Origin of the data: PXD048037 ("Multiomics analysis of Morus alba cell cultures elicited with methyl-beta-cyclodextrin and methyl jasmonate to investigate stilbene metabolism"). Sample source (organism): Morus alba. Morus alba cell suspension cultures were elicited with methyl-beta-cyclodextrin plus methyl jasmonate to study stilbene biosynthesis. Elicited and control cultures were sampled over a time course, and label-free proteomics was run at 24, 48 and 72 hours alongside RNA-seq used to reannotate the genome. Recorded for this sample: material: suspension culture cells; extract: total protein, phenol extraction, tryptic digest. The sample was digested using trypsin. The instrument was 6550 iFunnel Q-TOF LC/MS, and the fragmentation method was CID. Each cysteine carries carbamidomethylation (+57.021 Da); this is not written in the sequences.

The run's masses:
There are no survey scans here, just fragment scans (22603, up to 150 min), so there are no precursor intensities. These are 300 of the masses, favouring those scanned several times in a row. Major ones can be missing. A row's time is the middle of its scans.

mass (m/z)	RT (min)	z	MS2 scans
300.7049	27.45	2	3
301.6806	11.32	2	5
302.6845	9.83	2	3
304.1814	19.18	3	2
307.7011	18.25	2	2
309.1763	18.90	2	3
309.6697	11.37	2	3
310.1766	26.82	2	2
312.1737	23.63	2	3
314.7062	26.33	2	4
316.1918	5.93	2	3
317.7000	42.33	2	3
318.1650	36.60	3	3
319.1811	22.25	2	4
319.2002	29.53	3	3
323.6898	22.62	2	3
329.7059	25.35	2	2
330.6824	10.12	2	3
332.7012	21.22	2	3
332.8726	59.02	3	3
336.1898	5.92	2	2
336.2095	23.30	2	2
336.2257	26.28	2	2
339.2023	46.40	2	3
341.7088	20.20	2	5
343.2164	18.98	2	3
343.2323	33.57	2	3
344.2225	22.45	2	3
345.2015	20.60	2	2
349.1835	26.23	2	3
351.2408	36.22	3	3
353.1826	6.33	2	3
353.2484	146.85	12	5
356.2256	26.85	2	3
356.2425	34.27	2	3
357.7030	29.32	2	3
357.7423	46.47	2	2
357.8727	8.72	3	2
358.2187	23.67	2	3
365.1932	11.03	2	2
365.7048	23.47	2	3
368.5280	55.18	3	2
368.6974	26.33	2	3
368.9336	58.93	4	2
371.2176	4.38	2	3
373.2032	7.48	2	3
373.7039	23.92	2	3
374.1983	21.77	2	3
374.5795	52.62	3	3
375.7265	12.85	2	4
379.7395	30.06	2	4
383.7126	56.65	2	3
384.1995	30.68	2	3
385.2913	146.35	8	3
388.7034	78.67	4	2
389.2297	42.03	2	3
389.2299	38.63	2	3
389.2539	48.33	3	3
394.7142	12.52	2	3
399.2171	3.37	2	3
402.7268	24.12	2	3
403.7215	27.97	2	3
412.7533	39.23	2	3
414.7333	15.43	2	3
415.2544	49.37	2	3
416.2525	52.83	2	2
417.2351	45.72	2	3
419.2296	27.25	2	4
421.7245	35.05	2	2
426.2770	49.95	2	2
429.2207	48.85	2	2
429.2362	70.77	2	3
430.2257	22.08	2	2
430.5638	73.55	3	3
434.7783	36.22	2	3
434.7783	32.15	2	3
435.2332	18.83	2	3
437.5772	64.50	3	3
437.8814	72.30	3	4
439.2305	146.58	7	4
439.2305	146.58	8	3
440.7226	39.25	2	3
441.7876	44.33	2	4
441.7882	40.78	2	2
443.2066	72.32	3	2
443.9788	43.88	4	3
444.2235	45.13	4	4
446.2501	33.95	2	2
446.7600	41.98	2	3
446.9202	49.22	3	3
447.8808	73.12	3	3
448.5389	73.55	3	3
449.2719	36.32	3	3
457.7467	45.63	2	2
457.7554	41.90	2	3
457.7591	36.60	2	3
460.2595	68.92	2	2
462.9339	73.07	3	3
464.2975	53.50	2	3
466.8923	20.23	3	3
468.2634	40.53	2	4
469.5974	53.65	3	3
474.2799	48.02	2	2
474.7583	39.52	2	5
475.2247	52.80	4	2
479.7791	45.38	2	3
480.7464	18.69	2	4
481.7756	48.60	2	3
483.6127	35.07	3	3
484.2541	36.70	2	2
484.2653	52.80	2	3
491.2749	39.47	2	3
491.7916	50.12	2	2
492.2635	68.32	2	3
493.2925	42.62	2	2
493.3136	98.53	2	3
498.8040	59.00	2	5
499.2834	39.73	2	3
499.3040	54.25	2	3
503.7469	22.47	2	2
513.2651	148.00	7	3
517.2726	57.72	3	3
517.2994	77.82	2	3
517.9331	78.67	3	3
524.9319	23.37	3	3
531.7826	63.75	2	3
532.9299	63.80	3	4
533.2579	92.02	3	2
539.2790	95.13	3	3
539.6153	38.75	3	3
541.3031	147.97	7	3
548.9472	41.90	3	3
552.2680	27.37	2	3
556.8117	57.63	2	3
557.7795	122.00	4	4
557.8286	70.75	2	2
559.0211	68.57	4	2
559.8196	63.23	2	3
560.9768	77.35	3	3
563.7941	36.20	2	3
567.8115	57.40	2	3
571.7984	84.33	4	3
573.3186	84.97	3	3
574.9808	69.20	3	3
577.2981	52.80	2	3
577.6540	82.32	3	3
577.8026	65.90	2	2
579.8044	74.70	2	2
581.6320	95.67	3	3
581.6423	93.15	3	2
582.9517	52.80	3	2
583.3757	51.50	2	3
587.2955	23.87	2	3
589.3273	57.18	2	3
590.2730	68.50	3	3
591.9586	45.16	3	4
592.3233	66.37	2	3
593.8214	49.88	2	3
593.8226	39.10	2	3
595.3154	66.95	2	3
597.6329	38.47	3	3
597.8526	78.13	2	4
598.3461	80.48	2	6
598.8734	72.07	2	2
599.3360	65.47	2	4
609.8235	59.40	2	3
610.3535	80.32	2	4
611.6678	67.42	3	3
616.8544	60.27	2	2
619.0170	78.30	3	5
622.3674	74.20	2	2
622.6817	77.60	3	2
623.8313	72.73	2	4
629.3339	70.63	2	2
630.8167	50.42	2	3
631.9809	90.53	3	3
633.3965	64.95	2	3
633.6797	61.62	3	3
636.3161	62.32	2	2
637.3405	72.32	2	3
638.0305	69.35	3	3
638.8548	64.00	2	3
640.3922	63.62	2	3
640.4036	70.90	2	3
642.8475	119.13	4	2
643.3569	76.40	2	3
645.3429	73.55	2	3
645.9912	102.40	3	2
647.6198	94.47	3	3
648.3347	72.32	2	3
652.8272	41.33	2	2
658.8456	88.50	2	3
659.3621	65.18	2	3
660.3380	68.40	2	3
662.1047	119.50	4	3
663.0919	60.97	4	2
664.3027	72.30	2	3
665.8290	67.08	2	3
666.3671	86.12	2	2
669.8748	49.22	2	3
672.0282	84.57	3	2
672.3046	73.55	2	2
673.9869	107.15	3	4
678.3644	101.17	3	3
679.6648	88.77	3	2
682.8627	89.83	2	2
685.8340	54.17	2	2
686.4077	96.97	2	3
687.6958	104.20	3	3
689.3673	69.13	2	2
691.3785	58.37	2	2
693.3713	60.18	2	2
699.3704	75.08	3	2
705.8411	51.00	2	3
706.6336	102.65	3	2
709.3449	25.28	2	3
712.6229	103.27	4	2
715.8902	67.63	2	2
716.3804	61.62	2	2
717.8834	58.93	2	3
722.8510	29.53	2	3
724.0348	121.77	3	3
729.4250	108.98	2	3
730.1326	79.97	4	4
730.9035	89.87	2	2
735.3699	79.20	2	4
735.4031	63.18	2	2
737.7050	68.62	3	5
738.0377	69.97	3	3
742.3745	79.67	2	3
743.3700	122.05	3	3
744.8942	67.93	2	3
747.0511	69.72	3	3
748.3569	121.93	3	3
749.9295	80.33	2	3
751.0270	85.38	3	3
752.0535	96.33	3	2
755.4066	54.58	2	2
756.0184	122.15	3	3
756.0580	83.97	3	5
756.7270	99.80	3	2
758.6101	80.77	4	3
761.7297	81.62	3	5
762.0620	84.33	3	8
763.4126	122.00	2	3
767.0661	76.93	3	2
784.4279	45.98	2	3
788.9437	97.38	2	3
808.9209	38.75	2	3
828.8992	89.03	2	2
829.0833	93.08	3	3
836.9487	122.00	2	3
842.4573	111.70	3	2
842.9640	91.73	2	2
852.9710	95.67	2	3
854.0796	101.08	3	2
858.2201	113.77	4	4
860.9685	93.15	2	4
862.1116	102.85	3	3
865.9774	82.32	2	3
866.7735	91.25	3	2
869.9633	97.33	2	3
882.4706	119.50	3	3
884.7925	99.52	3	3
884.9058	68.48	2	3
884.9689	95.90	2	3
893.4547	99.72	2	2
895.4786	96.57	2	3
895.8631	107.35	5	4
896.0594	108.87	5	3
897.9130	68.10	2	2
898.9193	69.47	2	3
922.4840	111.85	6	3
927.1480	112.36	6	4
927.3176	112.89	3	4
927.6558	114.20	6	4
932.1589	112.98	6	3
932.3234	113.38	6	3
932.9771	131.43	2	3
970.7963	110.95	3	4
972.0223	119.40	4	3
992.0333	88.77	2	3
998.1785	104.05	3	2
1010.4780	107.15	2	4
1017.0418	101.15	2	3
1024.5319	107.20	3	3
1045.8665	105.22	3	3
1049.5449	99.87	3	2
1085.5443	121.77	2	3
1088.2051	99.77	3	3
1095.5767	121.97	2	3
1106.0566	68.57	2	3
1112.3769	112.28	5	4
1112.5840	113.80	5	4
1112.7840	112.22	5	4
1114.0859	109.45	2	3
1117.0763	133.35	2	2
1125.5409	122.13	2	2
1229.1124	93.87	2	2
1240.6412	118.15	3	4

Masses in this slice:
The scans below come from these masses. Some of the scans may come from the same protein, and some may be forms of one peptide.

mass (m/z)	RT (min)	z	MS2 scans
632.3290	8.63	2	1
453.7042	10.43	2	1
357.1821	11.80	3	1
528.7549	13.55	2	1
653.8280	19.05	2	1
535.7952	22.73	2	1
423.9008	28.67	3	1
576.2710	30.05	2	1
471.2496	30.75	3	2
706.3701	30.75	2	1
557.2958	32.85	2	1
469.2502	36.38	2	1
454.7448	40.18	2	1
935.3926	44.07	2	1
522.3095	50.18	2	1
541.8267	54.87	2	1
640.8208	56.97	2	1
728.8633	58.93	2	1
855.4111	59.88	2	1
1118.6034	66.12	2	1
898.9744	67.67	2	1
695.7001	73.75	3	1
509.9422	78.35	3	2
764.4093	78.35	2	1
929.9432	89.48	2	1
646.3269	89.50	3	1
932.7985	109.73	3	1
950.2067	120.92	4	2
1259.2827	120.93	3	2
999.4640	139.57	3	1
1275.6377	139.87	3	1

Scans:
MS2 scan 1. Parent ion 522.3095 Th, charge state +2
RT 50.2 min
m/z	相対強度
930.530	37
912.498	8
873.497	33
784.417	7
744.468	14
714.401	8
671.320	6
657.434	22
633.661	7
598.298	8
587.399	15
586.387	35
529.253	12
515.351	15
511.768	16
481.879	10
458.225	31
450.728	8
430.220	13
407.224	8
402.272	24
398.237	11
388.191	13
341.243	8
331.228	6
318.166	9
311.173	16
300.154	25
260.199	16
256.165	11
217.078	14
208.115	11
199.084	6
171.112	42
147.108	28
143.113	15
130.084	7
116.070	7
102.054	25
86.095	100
Annotated peaks:
  260.20 y2 +IK
  331.23 y3 +A
  402.27 y4 +A
  515.35 y5 +I
  586.39 y6 +A
  657.43 y7 +A
  744.47 y8 +S
  873.50 y9 +E
  930.53 y10 +G
  171.11 b2 +LG
  300.15 b3 +E
  458.23 b5 +SA
  529.25 b6 +A
  784.42 b9 +IAA
  130.08 y1-NH3
  912.50 y10-H2O
  256.17 internal-AAI
  86.10 immonium L/I
  102.05 immonium E
Peptide call: LGESAAIAAIK
Confidence in the match: likely
Alternative assignments: LGESAAIAALK (long shot)
Source protein: a variant or close relative of Stilbene synthase 4 (STS4, A0A1B2LQU7, Morus notabilis)

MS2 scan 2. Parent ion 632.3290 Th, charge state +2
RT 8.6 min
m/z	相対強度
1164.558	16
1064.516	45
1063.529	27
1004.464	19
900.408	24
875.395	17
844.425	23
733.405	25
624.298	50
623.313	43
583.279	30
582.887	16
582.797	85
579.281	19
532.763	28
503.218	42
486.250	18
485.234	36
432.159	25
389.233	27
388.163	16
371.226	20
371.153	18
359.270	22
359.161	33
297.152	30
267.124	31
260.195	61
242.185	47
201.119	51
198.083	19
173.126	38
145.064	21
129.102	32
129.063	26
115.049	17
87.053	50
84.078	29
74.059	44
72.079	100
Annotated peaks:
  260.20 y2 +LK
  389.23 y3 +E
  733.41 y6 +DKT
  1063.53 y9 +NSE
  1164.56 y10 +T
  582.80 y10++
  201.12 b2 +VT
  875.40 b8
  1004.46 b9 +E
  129.10 y1-H2O
  242.19 y2-H2O
  371.23 y3-H2O
  844.43 y7-H2O
  297.15 b3-H2O
  173.13 a2
  623.31 prec-H2O++
  72.08 immonium V
  74.06 immonium T
Peptide call: VTNSEDKTELK
Confidence in the match: near certain
Source protein: Stilbene synthase 4 (STS4, A0A1B2LQU7, Morus notabilis)

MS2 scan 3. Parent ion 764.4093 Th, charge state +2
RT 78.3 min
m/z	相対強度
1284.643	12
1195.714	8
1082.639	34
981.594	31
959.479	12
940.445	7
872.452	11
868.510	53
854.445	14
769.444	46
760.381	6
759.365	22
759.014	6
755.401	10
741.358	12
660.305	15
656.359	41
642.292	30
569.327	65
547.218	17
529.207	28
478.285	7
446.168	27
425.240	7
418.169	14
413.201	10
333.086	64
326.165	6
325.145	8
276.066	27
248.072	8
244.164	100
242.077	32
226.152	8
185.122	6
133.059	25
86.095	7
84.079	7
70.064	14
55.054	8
Annotated peaks:
  244.16 y2 +PK
  569.33 y5 +PEV
  656.36 y6 +S
  769.44 y7 +L
  868.51 y8 +V
  981.59 y9 +I
  1082.64 y10 +T
  1195.71 y11 +L
  276.07 b2 +DC
  333.09 b3 +G
  446.17 b4 +L
  547.22 b5 +T
  660.31 b6 +I
  759.37 b7 +V
  872.45 b8 +L
  959.48 b9 +S
  1284.64 b12 +PEV
  226.15 y2-H2O
  529.21 b5-H2O
  642.29 b6-H2O
  741.36 b7-H2O
  854.45 b8-H2O
  248.07 a2
  755.40 prec-H2O++
  413.20 internal-SPEV
  70.06 immonium P
  84.08 immonium K-NH3
  86.10 immonium L/I
Peptide call: DCGLTIVLSPEVPK
Confidence in the match: near certain
Source protein: Stilbene synthase 4 (STS4, A0A1B2LQU7, Morus notabilis)

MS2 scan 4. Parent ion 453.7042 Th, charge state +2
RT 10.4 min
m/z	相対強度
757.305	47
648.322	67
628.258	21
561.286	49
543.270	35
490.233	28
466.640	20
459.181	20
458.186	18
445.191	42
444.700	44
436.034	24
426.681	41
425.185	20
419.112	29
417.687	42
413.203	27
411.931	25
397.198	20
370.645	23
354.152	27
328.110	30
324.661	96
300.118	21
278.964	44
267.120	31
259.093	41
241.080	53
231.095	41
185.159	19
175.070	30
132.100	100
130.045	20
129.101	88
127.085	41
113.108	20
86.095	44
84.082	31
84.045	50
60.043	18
Annotated peaks:
  132.10 y1 +L
  561.29 y5
  648.32 y6 +S
  324.66 y6++
  259.09 b2 +EE
  543.27 y5-H2O
  241.08 b2-H2O
  328.11 b3-H2O
  628.26 b6-H2O
  757.31 b7-H2O
  231.10 a2
  444.70 prec-H2O++
  445.19 prec-NH3++
  60.04 immonium S
  84.05 immonium E-H2O
  84.08 immonium K-NH3
  86.10 immonium L/I
Peptide call: EESGKDEL
Confidence in the match: very likely
Source protein: Protein disulfide-isomerase (L484_013361, W9R743, Morus notabilis)

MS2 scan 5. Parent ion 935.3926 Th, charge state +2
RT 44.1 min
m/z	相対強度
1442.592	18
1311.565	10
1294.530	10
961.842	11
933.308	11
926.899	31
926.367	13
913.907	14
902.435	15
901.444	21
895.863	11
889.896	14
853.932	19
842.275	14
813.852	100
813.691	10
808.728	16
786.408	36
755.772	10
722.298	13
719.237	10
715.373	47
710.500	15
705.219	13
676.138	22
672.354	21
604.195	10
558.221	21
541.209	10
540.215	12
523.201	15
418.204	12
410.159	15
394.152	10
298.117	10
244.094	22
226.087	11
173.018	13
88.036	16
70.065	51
Annotated peaks:
  418.20 y3 +NER
  715.37 y6 +PSI
  786.41 y7 +A
  901.44 y8 +D
  1311.57 y11 +CSY
  1442.59 y12 +M
  813.85 y14++ +PS
  244.09 b2 +EN
  719.24 b6
  1294.53 y11-NH3
  226.09 b2-H2O
  410.16 b4-H2O
  541.21 b5-H2O
  926.37 prec-H2O++
  70.07 immonium P
Peptide call: ENPSMCSYDAPSINER
Confidence in the match: near certain
Source protein: Stilbene synthase 4 (STS4, A0A1B2LQU7, Morus notabilis)

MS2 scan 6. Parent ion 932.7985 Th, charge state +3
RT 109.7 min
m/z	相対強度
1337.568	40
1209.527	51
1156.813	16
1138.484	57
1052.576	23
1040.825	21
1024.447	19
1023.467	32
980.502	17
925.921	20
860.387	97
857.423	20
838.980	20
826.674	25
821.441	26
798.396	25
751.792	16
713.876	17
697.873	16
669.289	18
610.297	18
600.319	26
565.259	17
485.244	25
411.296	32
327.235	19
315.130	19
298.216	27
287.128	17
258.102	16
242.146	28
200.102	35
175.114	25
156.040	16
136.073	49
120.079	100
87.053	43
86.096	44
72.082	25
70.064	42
Annotated peaks:
  485.24 y3 +YFR
  860.39 y6 +PDY
  1023.47 y7 +Y
  1138.48 y8 +D
  1209.53 y9 +A
  1337.57 y10 +Q
  669.29 y10++
  298.22 b3 +ILA
  411.30 b4 +I
  1052.58 b11
  200.10 internal-QA
  315.13 internal-QAD
  70.06 immonium P
  86.10 immonium L/I
  120.08 immonium F
  136.07 immonium Y
Peptide call: ILAIGTANPSNFFIQADYPDYYFR
Confidence in the match: very likely
Source protein: Stilbene synthase 4 (STS4, A0A1B2LQU7, Morus notabilis)

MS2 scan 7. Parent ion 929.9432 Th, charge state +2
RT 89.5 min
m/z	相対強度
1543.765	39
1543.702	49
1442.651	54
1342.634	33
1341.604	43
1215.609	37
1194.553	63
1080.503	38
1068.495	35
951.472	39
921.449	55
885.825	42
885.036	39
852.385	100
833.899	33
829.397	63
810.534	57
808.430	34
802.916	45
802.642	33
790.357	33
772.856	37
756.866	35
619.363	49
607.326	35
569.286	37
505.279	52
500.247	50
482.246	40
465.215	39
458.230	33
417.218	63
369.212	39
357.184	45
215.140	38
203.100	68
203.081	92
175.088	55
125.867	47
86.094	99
Annotated peaks:
  505.28 y4
  852.39 y7 +DMT
  951.47 y8 +V
  1080.50 y9 +E
  1194.55 y10 +N
  1341.60 y11 +F
  1442.65 y12 +T
  1543.70 y13 +T
  203.08 b2 +AM
  417.22 b4 +LT
  500.25 b5-H2O
  175.09 a2
  203.10 internal-TT
  215.14 internal-LT
  86.09 immonium L/I
Peptide call: AMLTTFNEVDMTNLMK
Confidence in the match: near certain
Source protein: dihydrolipoyllysine-residue succinyltransferase (L484_011938, W9R4B7, Morus notabilis)

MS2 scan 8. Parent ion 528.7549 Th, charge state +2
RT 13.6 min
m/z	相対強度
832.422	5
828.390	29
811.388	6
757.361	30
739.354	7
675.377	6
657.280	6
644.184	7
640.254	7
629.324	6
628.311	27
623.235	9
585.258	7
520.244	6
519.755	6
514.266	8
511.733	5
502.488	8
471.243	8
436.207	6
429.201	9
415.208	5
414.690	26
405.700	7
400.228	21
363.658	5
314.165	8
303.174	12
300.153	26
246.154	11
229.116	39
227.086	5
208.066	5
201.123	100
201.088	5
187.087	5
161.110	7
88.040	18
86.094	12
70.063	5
Annotated peaks:
  246.15 y2 +AR
  303.17 y3 +G
  400.23 y4 +P
  514.27 y5 +N
  628.31 y6 +N
  757.36 y7 +E
  828.39 y8 +A
  471.24 y9++ +L
  229.12 b2 +DL
  300.15 b3 +A
  429.20 b4 +E
  657.28 b6 +NN
  739.35 y7-H2O
  405.70 y8-H2O++
  640.25 b6-NH3
  88.04 a1
  201.12 a2
  519.76 prec-H2O++
  520.24 prec-NH3++
  201.09 internal-AE
  70.06 immonium P
  86.09 immonium L/I
Peptide call: DLAENNPGAR
Confidence in the match: near certain
Source protein: Stilbene synthase 4 (STS4, A0A1B2LQU7, Morus notabilis)

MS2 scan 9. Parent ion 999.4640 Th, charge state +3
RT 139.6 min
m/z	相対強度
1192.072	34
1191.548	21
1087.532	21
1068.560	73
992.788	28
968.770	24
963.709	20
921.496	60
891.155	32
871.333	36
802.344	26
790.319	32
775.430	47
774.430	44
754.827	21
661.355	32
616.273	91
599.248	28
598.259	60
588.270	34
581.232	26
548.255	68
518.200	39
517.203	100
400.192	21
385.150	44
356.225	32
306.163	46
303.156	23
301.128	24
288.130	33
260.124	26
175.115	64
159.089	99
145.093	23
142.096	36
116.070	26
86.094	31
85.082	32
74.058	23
Annotated peaks:
  306.16 y2 +MR
  548.26 y4 +NQ
  661.36 y5 +L
  774.43 y6 +I
  921.50 y7 +F
  1068.56 y8 +F
  517.20 b4
  616.27 b5 +V
  802.34 b6 +W
  385.15 b3-H2O
  598.26 b5-H2O
  599.25 b5-NH3
  260.12 internal-SAT
  301.13 internal-WN
  86.09 immonium L/I
  159.09 immonium W
Peptide call: DTWNVWSEYGNMSSATVFFILNQMR
Confidence in the match: very likely
Source protein: Stilbene synthase 4 (STS4, A0A1B2LQU7, Morus notabilis)

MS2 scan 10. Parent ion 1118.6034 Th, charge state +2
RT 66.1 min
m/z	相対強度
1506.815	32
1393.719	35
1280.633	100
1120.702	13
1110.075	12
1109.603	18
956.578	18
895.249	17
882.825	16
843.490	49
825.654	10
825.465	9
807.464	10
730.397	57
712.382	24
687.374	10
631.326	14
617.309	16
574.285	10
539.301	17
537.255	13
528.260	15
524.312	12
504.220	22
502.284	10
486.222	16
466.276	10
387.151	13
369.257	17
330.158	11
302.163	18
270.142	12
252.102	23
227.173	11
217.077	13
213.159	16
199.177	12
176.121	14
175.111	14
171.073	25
Annotated peaks:
  539.30 y5
  1280.63 y12
  1393.72 y13 +L
  1506.82 y14 +I
  227.17 b2 +LI
  502.28 b5 +STS
  631.33 b6 +E
  730.40 b7 +V
  843.49 b8 +I
  956.58 b9 +L
  712.38 b7-H2O
  825.47 b8-H2O
  199.18 a2
  1109.60 prec-H2O++
  1110.08 prec-NH3++
  213.16 internal-VI
Peptide call: LISTSEVILPNSENTVGGHLR
Confidence in the match: very likely
Source protein: Stilbene synthase 4 (STS4, A0A1B2LQU7, Morus notabilis)

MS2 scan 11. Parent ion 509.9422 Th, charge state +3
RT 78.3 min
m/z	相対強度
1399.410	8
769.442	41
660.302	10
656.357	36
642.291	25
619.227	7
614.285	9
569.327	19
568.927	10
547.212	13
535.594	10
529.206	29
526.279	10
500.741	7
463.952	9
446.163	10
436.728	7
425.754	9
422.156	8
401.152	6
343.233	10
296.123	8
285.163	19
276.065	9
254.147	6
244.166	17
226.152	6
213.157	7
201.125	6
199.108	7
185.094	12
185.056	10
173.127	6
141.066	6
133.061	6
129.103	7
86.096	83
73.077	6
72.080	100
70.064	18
Same neutral mass as scan 3, at another charge and at about the same time. Shared peaks include that scan's b2, b4, b5, b6, y2, y5, y6 and y7.
Annotated peaks:
  244.17 y2 +PK
  343.23 y3 +V
  569.33 y5 +PE
  285.16 y5++
  656.36 y6 +S
  769.44 y7 +L
  276.07 b2 +DC
  446.16 b4 +GL
  547.21 b5 +T
  660.30 b6 +I
  129.10 y1-H2O
  226.15 y2-H2O
  425.75 y8-H2O++
  529.21 b5-H2O
  642.29 b6-H2O
  173.13 internal-LS-CO
  201.13 internal-LS
  213.16 internal-IV
  70.06 immonium P
  72.08 immonium V
  86.10 immonium L/I
Peptide call: DCGLTIVLSPEVPK
Confidence in the match: near certain
Source protein: Stilbene synthase 4 (STS4, A0A1B2LQU7, Morus notabilis)

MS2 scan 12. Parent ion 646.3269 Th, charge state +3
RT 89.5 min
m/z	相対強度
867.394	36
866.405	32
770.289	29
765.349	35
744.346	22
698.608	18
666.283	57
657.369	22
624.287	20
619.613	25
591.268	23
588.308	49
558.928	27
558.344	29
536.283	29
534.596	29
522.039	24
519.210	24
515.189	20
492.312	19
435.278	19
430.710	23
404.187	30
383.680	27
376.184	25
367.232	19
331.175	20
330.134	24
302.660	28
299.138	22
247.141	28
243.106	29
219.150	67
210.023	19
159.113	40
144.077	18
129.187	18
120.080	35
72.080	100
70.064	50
Annotated peaks: nothing assigned
Peptide call: unassigned

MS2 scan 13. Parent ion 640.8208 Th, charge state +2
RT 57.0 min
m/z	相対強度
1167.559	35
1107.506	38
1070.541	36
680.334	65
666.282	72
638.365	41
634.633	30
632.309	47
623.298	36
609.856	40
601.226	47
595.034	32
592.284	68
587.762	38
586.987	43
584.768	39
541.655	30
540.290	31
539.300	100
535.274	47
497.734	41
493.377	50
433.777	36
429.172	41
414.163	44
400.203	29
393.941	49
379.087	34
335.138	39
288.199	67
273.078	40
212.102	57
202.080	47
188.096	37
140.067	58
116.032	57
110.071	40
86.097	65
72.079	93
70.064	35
Annotated peaks:
  288.20 y2 +LR
  539.30 y5 +GGH
  638.37 y6 +V
  535.27 y10++
  592.28 y11++ +N
  212.10 b2 +PN
  632.31 prec-NH3++
  70.06 immonium P
  72.08 immonium V
  86.10 immonium L/I
  110.07 immonium H
Peptide call: PNSENTVGGHLR
Confidence in the match: toss-up
Source protein: Stilbene synthase 4 (STS4, A0A1B2LQU7, Morus notabilis), if the peptide is right

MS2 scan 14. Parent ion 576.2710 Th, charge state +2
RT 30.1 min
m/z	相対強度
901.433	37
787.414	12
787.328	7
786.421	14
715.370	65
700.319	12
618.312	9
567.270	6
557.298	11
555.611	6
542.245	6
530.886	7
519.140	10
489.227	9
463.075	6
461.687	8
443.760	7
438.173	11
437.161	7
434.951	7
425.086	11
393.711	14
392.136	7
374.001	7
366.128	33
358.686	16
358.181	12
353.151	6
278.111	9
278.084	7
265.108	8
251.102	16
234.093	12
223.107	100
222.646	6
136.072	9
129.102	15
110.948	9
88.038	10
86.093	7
Relative to scan 5, this peptide measures about 718.24 Da lighter. The peaks in common include that scan's y6, y7 and y8.
Annotated peaks:
  618.31 y5
  715.37 y6 +P
  786.42 y7 +A
  393.71 y7++
  901.43 y8 +D
  251.10 b2 +SY
  366.13 b3 +D
  437.16 b4 +A
  223.11 a2
  567.27 prec-H2O++
  88.04 immonium D
Peptide call: SYDAPSINER
Confidence in the match: likely
Source protein: Stilbene synthase 4 (STS4, A0A1B2LQU7, Morus notabilis), if the peptide is right

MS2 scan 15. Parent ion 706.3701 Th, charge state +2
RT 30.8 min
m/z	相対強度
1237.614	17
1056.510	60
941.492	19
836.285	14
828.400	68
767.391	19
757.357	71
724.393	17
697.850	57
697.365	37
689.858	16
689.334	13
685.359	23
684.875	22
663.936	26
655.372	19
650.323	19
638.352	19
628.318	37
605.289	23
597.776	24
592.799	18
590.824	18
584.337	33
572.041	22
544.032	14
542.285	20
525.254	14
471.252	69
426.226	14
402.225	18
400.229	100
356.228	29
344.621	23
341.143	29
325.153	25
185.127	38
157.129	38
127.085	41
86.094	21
Relative to scan 8, the neutral mass is about 355.23 Da heavier. Shared peaks include that scan's y4, y6, y7 and y8. Shifted by that mass: that scan's b2 to 584.34 (b5 here), b3 to 655.37 (b6 here).
Annotated peaks:
  400.23 y4
  628.32 y6 +NN
  757.36 y7 +E
  828.40 y8 +A
  941.49 y9 +L
  1056.51 y10 +D
  185.13 b2 +IA
  356.23 b3 +K[Carbamyl]
  471.25 b4 +D
  584.34 b5 +L
  655.37 b6 +A
  1237.61 b12
  638.35 b6-NH3
  767.39 b7-NH3
  697.37 prec-H2O++
  697.85 prec-NH3++
  86.09 immonium L/I
Peptide call: IAK[Carbamyl]DLAENNPGAR
Confidence in the match: likely
Alternative assignments: [Carbamyl]-IAKDLAENNPGAR (long shot)
Source protein: Stilbene synthase 4 (STS4, A0A1B2LQU7, Morus notabilis)

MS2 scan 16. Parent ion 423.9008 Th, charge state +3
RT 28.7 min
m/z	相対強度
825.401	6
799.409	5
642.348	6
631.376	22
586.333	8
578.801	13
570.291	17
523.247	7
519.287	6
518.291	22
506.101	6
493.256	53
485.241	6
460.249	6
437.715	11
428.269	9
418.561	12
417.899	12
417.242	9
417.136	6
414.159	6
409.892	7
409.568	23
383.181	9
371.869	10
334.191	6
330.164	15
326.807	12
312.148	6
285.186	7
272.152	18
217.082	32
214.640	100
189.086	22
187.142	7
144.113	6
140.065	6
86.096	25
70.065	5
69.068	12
Annotated peaks: nothing assigned
Peptide call: none found

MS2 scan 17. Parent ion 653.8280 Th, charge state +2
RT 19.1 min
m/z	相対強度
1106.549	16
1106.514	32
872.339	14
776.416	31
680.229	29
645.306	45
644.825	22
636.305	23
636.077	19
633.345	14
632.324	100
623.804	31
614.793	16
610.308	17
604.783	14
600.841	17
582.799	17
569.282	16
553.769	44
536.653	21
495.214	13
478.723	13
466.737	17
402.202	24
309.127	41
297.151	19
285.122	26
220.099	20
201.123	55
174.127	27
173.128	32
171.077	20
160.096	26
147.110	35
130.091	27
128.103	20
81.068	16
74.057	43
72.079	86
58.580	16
Annotated peaks: nothing assigned
Peptide call: none found

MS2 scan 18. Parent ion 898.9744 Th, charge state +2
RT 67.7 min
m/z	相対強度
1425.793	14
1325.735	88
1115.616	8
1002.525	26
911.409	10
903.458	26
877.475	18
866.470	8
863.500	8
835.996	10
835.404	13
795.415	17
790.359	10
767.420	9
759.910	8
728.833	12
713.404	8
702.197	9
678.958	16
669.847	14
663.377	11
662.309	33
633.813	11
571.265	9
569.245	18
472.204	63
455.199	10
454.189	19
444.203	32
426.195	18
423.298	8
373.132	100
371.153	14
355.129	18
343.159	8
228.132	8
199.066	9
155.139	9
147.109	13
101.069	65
Annotated peaks:
  662.31 y6
  790.36 y7 +Q
  903.46 y8 +I
  1002.53 y9 +V
  1115.62 y10 +I
  1325.74 y12 +PL
  663.38 y12++
  373.13 b3 +EDQ
  472.20 b4 +V
  795.42 b7 +PLI
  355.13 b3-H2O
  454.19 b4-H2O
  877.48 b8-NH3
  228.13 internal-QV
  343.16 internal-DQV
  423.30 internal-VPLI
Peptide call: EDQVPLIVIQTNDGQK
Confidence in the match: very likely
Source protein: Protein disulfide-isomerase (L484_013361, W9R743, Morus notabilis)

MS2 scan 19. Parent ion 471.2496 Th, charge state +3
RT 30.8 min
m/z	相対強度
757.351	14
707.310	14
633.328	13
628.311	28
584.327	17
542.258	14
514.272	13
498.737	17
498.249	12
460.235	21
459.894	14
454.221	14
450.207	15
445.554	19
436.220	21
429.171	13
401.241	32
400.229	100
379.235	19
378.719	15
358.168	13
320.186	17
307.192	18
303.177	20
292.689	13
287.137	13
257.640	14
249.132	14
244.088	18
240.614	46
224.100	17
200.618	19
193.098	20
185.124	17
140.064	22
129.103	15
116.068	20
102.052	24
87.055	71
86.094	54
Annotated peaks:
  303.18 y3 +GAR
  400.23 y4 +P
  200.62 y4++
  514.27 y5 +N
  257.64 y5++
  628.31 y6 +N
  757.35 y7 +E
  358.17 internal-AK[Carbamyl]D
  429.17 internal-AENN
  86.09 immonium L/I
  87.06 immonium N
Peptide call: IAK[Carbamyl]DLAENNPGAR
Confidence in the match: toss-up
Source protein: Stilbene synthase 4 (STS4, A0A1B2LQU7, Morus notabilis), if the peptide is right

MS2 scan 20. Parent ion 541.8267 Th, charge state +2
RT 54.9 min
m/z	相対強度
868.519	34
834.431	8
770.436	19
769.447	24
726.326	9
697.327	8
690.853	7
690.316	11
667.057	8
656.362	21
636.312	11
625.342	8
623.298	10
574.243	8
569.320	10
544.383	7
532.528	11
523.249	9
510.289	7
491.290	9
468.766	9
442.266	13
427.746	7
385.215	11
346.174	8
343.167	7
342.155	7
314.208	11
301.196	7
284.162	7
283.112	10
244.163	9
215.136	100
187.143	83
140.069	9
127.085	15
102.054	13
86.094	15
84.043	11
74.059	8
Compared with scan 3, this peptide measures about 445.17 Da lighter. Recurring here: scan 3's y2, y5, y6, y7 and y8. Shifted by that mass: that scan's b6 to 215.14 (b2 here), b7 to 314.21 (b3 here).
Annotated peaks:
  244.16 y2 +PK
  569.32 y5 +PEV
  656.36 y6 +S
  769.45 y7 +L
  868.52 y8 +V
  215.14 b2 +TI
  314.21 b3 +V
  74.06 a1
  187.14 a2
  84.04 immonium E-H2O
  86.09 immonium L/I
  102.05 immonium E
Peptide call: TIVLSPEVPK
Confidence in the match: near certain
Source protein: Stilbene synthase 4 (STS4, A0A1B2LQU7, Morus notabilis)

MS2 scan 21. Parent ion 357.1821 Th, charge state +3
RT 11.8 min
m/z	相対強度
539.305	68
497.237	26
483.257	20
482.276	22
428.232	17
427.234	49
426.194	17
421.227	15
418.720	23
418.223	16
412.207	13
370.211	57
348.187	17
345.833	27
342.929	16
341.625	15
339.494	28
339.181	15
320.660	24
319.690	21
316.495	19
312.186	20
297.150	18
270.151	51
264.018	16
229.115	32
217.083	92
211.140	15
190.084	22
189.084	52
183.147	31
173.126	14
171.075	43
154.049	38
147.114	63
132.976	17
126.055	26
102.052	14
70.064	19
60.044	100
Annotated peaks:
  482.28 y4
  539.31 y5 +G
  270.15 y5++
  319.69 y6++ +V
  370.21 y7++ +T
  427.23 y8++ +N
  217.08 b2 +SE
  418.22 y8-H2O++
  418.72 y8-NH3++
  60.04 a1
  189.08 a2
Peptide call: SENTVGGHLR
Confidence in the match: very likely
Source protein: Stilbene synthase 4 (STS4, A0A1B2LQU7, Morus notabilis)

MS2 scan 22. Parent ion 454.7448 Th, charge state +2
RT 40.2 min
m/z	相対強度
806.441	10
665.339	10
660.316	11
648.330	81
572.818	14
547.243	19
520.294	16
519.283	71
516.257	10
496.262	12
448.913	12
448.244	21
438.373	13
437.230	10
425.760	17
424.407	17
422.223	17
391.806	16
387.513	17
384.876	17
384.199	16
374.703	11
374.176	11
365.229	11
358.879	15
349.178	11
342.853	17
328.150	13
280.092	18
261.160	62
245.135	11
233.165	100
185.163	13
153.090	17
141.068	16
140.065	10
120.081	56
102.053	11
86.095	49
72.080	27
Annotated peaks:
  349.18 y3 +SSR
  519.28 y5 +GI
  648.33 y6 +E
  261.16 b2 +FL
  233.17 a2
  86.10 immonium L/I
  120.08 immonium F
Peptide call: FLEGISSR
Confidence in the match: very likely
Source protein: DUF1421 domain-containing protein (L484_009824, W9STD6, Morus notabilis)

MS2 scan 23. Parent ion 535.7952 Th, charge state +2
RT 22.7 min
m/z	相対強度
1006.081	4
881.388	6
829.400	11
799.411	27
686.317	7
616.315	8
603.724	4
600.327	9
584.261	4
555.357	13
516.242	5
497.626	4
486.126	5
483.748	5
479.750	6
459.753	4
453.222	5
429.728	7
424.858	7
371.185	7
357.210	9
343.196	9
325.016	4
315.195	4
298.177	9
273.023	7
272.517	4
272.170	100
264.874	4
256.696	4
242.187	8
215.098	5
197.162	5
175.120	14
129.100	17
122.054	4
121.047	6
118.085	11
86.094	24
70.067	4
Annotated peaks:
  175.12 y1 +R
  272.17 y2 +P
  516.24 y4 +ED
  829.40 y7 +DVV
  242.19 b2 +IK
  357.21 b3 +D
  555.36 b5 +VV
  799.41 b7 +ED
  343.20 internal-KDV
  70.07 immonium P
  86.09 immonium L/I
Peptide call: IKDVVEDPR
Confidence in the match: near certain
Source protein: dihydrolipoyllysine-residue succinyltransferase (L484_011938, W9R4B7, Morus notabilis)

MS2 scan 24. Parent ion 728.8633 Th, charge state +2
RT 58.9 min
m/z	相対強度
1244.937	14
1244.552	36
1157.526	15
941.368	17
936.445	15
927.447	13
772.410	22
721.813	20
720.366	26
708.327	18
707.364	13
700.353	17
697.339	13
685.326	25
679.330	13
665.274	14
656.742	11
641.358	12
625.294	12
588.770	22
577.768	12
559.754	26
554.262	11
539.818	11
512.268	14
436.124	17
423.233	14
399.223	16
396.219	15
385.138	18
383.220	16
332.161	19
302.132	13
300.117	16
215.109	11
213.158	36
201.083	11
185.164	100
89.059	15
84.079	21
Annotated peaks:
  685.33 y6
  927.45 y8 +EI
  1157.53 y10 +TE
  1244.55 y11 +S
  679.33 y12++ +L
  213.16 b2 +VL
  772.41 b7
  423.23 y4-H2O
  512.27 b5-H2O
  185.16 a2
Peptide call: VLSTEEIDEHLTA
Confidence in the match: likely
Source protein: Proteasome subunit alpha type-6 (L484_008166, W9SHH6, Morus notabilis), if the peptide is right

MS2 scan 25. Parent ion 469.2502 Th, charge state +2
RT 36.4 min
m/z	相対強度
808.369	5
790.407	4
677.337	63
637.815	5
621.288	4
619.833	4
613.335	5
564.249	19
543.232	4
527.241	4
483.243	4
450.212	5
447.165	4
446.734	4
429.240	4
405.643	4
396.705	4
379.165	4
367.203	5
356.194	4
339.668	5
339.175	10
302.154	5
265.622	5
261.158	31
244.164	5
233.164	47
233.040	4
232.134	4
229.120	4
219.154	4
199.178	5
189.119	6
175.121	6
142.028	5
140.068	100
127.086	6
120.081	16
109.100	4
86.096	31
Annotated peaks:
  175.12 y1 +R
  450.21 y3 +QM[Oxidation]
  564.25 y4 +N
  677.34 y5 +L
  339.18 y5++
  261.16 b2 +FI
  613.34 y5-CH4SO
  233.16 a2
  356.19 internal-LNQ
  86.10 immonium L/I
  120.08 immonium F
Peptide call: FILNQM[Oxidation]R
Confidence in the match: very likely
Source protein: Stilbene synthase 4 (STS4, A0A1B2LQU7, Morus notabilis)

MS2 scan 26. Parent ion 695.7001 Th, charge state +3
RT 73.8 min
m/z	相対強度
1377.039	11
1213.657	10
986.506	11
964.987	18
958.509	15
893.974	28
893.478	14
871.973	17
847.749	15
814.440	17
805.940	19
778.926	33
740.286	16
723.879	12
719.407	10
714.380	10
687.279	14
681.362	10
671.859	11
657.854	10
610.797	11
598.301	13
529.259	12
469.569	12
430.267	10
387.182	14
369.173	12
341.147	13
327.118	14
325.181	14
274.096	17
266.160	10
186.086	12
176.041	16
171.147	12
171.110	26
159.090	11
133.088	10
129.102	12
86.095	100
Annotated peaks:
  657.85 y11++
  778.93 y13++ +IE
  814.44 y14++ +A
  893.48 y16++ +SA
  986.51 y18++ +GE
  171.11 b2 +LG
  387.18 b4 +ES
  529.26 b6 +AA
  129.10 y1-H2O
  805.94 y14-NH3++
  369.17 b4-H2O
  186.09 internal-GQ
  86.10 immonium L/I
  159.09 immonium W
  893.97 y16++ isotope
Peptide call: LGESAAIEALKEWGQPK[Carbamyl]SK
Confidence in the match: long shot
Alternative assignments: LGESAAIEALKEWGQPKSK[Carbamyl] (long shot); LGESAAIEALK[Carbamyl]EWGQPKSK (long shot); LGESAAIEAIK[Carbamyl]EWGQPKSK (long shot)
Source protein: Stilbene synthase 4 (STS4, A0A1B2LQU7, Morus notabilis), if the peptide is right

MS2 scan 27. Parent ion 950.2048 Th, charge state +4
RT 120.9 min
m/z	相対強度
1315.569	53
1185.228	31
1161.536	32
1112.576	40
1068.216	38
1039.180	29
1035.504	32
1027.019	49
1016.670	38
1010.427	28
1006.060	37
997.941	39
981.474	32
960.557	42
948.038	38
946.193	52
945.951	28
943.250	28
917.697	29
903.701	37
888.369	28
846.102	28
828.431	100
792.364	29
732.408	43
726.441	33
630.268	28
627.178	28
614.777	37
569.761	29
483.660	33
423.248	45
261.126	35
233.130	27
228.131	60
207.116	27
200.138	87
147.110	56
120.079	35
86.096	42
Annotated peaks:
  726.44 y8
  960.56 y10 +PH
  732.41 y14++
  1027.02 y19++
  828.43 y23+++
  228.13 b2 +NI
  1010.43 b8
  1315.57 b11 +AFS
  200.14 a2
  945.95 prec-NH3++++
  86.10 immonium L/I
  120.08 immonium F
Peptide call: NIQTCLEEAFSPYGISDWNSVFWAPHPGGAAIIK + a sodium ion in place of a proton (+21.982 Da) (site open)
Confidence in the match: toss-up
Source protein: Stilbene synthase 4 (STS4, A0A1B2LQU7, Morus notabilis), if the peptide is right

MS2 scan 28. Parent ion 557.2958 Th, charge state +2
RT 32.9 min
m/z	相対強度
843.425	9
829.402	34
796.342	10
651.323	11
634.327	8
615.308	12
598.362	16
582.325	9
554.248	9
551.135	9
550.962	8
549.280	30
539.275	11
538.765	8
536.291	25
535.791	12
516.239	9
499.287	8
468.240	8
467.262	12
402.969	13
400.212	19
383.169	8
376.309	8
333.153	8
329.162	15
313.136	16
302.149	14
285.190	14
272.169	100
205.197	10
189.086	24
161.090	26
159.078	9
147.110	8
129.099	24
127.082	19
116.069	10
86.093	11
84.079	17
Relative to scan 23, this peptide measures about 43.00 Da heavier. Recurring here: scan 23's y2, y4 and y7. Moved by the same mass: that scan's b2 to 285.19, b3 to 400.21, b5 to 598.36.
Annotated peaks:
  272.17 y2 +PR
  516.24 y4 +ED
  615.31 y5 +V
  829.40 y7 +DV
  285.19 b2 +IK[Carbamyl]
  400.21 b3 +D
  499.29 b4 +V
  598.36 b5 +V
Peptide call: IK[Carbamyl]DVVEDPR
Confidence in the match: very likely
Source protein: dihydrolipoyllysine-residue succinyltransferase (L484_011938, W9R4B7, Morus notabilis)

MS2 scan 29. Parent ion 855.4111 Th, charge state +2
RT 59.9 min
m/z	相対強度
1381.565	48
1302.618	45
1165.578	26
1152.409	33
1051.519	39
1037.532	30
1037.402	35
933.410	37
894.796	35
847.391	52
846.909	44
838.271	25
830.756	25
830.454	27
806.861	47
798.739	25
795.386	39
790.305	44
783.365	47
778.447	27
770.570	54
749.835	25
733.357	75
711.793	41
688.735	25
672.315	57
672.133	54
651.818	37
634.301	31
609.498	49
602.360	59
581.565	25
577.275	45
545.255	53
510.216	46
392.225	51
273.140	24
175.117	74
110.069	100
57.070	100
Annotated peaks:
  175.12 y1 +R
  602.36 y6
  1037.53 y10
  1165.58 y11 +Q
  1302.62 y12 +H
  651.82 y12++
  733.36 y13++ +Y
  545.26 b4
  510.22 b8-H2O++
  846.91 prec-NH3++
  110.07 immonium H
Peptide call: MLYHQGCFAGGTVLR
Confidence in the match: very likely
Source protein: Stilbene synthase 4 (STS4, A0A1B2LQU7, Morus notabilis)

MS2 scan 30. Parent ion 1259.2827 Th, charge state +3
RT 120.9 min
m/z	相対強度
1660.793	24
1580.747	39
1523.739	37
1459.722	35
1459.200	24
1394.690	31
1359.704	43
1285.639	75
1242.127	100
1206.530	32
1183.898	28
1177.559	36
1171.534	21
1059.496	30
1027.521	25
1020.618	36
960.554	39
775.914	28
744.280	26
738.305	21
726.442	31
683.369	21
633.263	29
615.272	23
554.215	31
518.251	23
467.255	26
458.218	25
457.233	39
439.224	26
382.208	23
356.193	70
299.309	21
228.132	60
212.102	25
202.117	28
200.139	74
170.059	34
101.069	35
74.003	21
Annotated peaks:
  726.44 y8
  960.55 y10 +PH
  775.91 y15++
  1242.13 y23++
  1285.64 y24++ +S
  1394.69 y26++ +AF
  1459.20 y27++ +E
  1523.74 y28++ +E
  228.13 b2 +NI
  356.19 b3 +Q
  457.23 b4 +T
  1059.50 b9
  1206.53 b10 +F
  439.22 b4-H2O
  200.14 a2
  212.10 internal-PGG
  467.26 internal-PGGAAI
  101.07 immonium Q
Peptide call: NIQTCLEEAFSPYGISDWNSVFWAPHPGGAAIIK
Confidence in the match: very likely
Source protein: Stilbene synthase 4 (STS4, A0A1B2LQU7, Morus notabilis)

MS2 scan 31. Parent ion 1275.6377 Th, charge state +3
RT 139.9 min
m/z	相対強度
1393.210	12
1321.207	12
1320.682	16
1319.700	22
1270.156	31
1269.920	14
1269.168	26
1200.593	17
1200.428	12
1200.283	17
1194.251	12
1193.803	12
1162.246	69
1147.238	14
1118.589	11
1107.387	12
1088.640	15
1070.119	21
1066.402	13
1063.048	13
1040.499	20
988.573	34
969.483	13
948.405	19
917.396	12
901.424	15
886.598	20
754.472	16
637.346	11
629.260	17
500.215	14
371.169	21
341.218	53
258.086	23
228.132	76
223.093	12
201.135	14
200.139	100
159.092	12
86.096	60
Annotated peaks:
  988.57 y10
  1118.59 y20++
  1269.17 y23++ +PFG
  1319.70 y24++ +T
  1393.21 y25++ +F
  1162.25 y31+++
  228.13 b2 +NI
  341.22 b3 +L
  969.48 b8
  1040.50 b9 +A
  200.14 a2
  500.22 internal-PCLE
  629.26 internal-PCLEE
  86.10 immonium L/I
  159.09 immonium W
Peptide call: NILPCLEEAFTPFGISDWNSLFWVPHPGGAAILR
Confidence in the match: toss-up
Source protein: a variant or close relative of Stilbene synthase 4 (STS4, A0A1B2LQU7, Morus notabilis), if the peptide is right

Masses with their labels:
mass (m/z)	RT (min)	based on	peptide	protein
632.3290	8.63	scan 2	VTNSEDKTELK	STS4
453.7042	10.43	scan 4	EESGKDEL	Protein disulfide-isomerase (W9R743)
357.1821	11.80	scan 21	SENTVGGHLR	STS4
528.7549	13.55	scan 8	DLAENNPGAR	STS4
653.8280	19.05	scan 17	unassigned	-
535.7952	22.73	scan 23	IKDVVEDPR	dihydrolipoyllysine-residue succinyltransferase (W9R4B7)
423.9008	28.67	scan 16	unassigned	-
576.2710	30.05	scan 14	SYDAPSINER (uncertain)	STS4, if the peptide is right
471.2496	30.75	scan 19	IAK[Carbamyl]DLAENNPGAR (only a guess)	STS4, if the peptide is right
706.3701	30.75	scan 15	IAK[Carbamyl]DLAENNPGAR (site uncertain)	STS4
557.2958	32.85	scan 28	IK[Carbamyl]DVVEDPR	dihydrolipoyllysine-residue succinyltransferase (W9R4B7)
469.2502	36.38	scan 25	FILNQM[Oxidation]R	STS4
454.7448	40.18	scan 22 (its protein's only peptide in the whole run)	FLEGISSR	DUF1421 domain-containing protein (W9STD6) (rests on one peptide)
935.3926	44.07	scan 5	ENPSMCSYDAPSINER	STS4
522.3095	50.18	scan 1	LGESAAIAAIK (I or L uncertain)	a variant or close relative of STS4
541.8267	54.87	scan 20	TIVLSPEVPK	STS4
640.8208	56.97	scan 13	PNSENTVGGHLR (uncertain)	STS4, if the peptide is right
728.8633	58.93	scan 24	VLSTEEIDEHLTA (uncertain)	Proteasome subunit alpha type-6 (W9SHH6), if the peptide is right
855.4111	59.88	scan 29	MLYHQGCFAGGTVLR	STS4
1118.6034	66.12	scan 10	LISTSEVILPNSENTVGGHLR	STS4
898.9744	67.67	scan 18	EDQVPLIVIQTNDGQK	Protein disulfide-isomerase (W9R743)
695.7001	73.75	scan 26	LGESAAIEALKEWGQPK[Carbamyl]SK (only a guess)	STS4, if the peptide is right
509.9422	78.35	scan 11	DCGLTIVLSPEVPK	STS4
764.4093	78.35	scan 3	DCGLTIVLSPEVPK	STS4
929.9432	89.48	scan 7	AMLTTFNEVDMTNLMK	dihydrolipoyllysine-residue succinyltransferase (W9R4B7)
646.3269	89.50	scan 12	unassigned	-
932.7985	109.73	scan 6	ILAIGTANPSNFFIQADYPDYYFR	STS4
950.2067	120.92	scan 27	NIQTCLEEAFSPYGISDWNSVFWAPHPGGAAIIK + a sodium ion in place of a proton (+21.982 Da) (site open) (only a guess)	STS4, if the peptide is right
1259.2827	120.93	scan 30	NIQTCLEEAFSPYGISDWNSVFWAPHPGGAAIIK	STS4
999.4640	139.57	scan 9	DTWNVWSEYGNMSSATVFFILNQMR	STS4
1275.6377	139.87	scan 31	NILPCLEEAFTPFGISDWNSLFWVPHPGGAAILR (uncertain)	a variant or close relative of STS4, if the peptide is right

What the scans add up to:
- Scans 1, 2, 3, 5, 6, 8, 9, 10, 11, 15, 20, 21, 25, 29 and 30: 14 peptides of Stilbene synthase 4 (STS4, A0A1B2LQU7, Morus notabilis) or of its close relatives. Scans 13, 14, 19, 26, 27 and 31 may belong here too.
- Scans 4 and 18: 2 peptides of Protein disulfide-isomerase (L484_013361, W9R743, Morus notabilis). These scans cover residues 320-335 and 495-502 of its 502 residues.
- Scans 7, 23 and 28: 2 peptides of dihydrolipoyllysine-residue succinyltransferase (L484_011938, W9R4B7, Morus notabilis). These scans cover residues 219-234 and 410-418 of its 424 residues.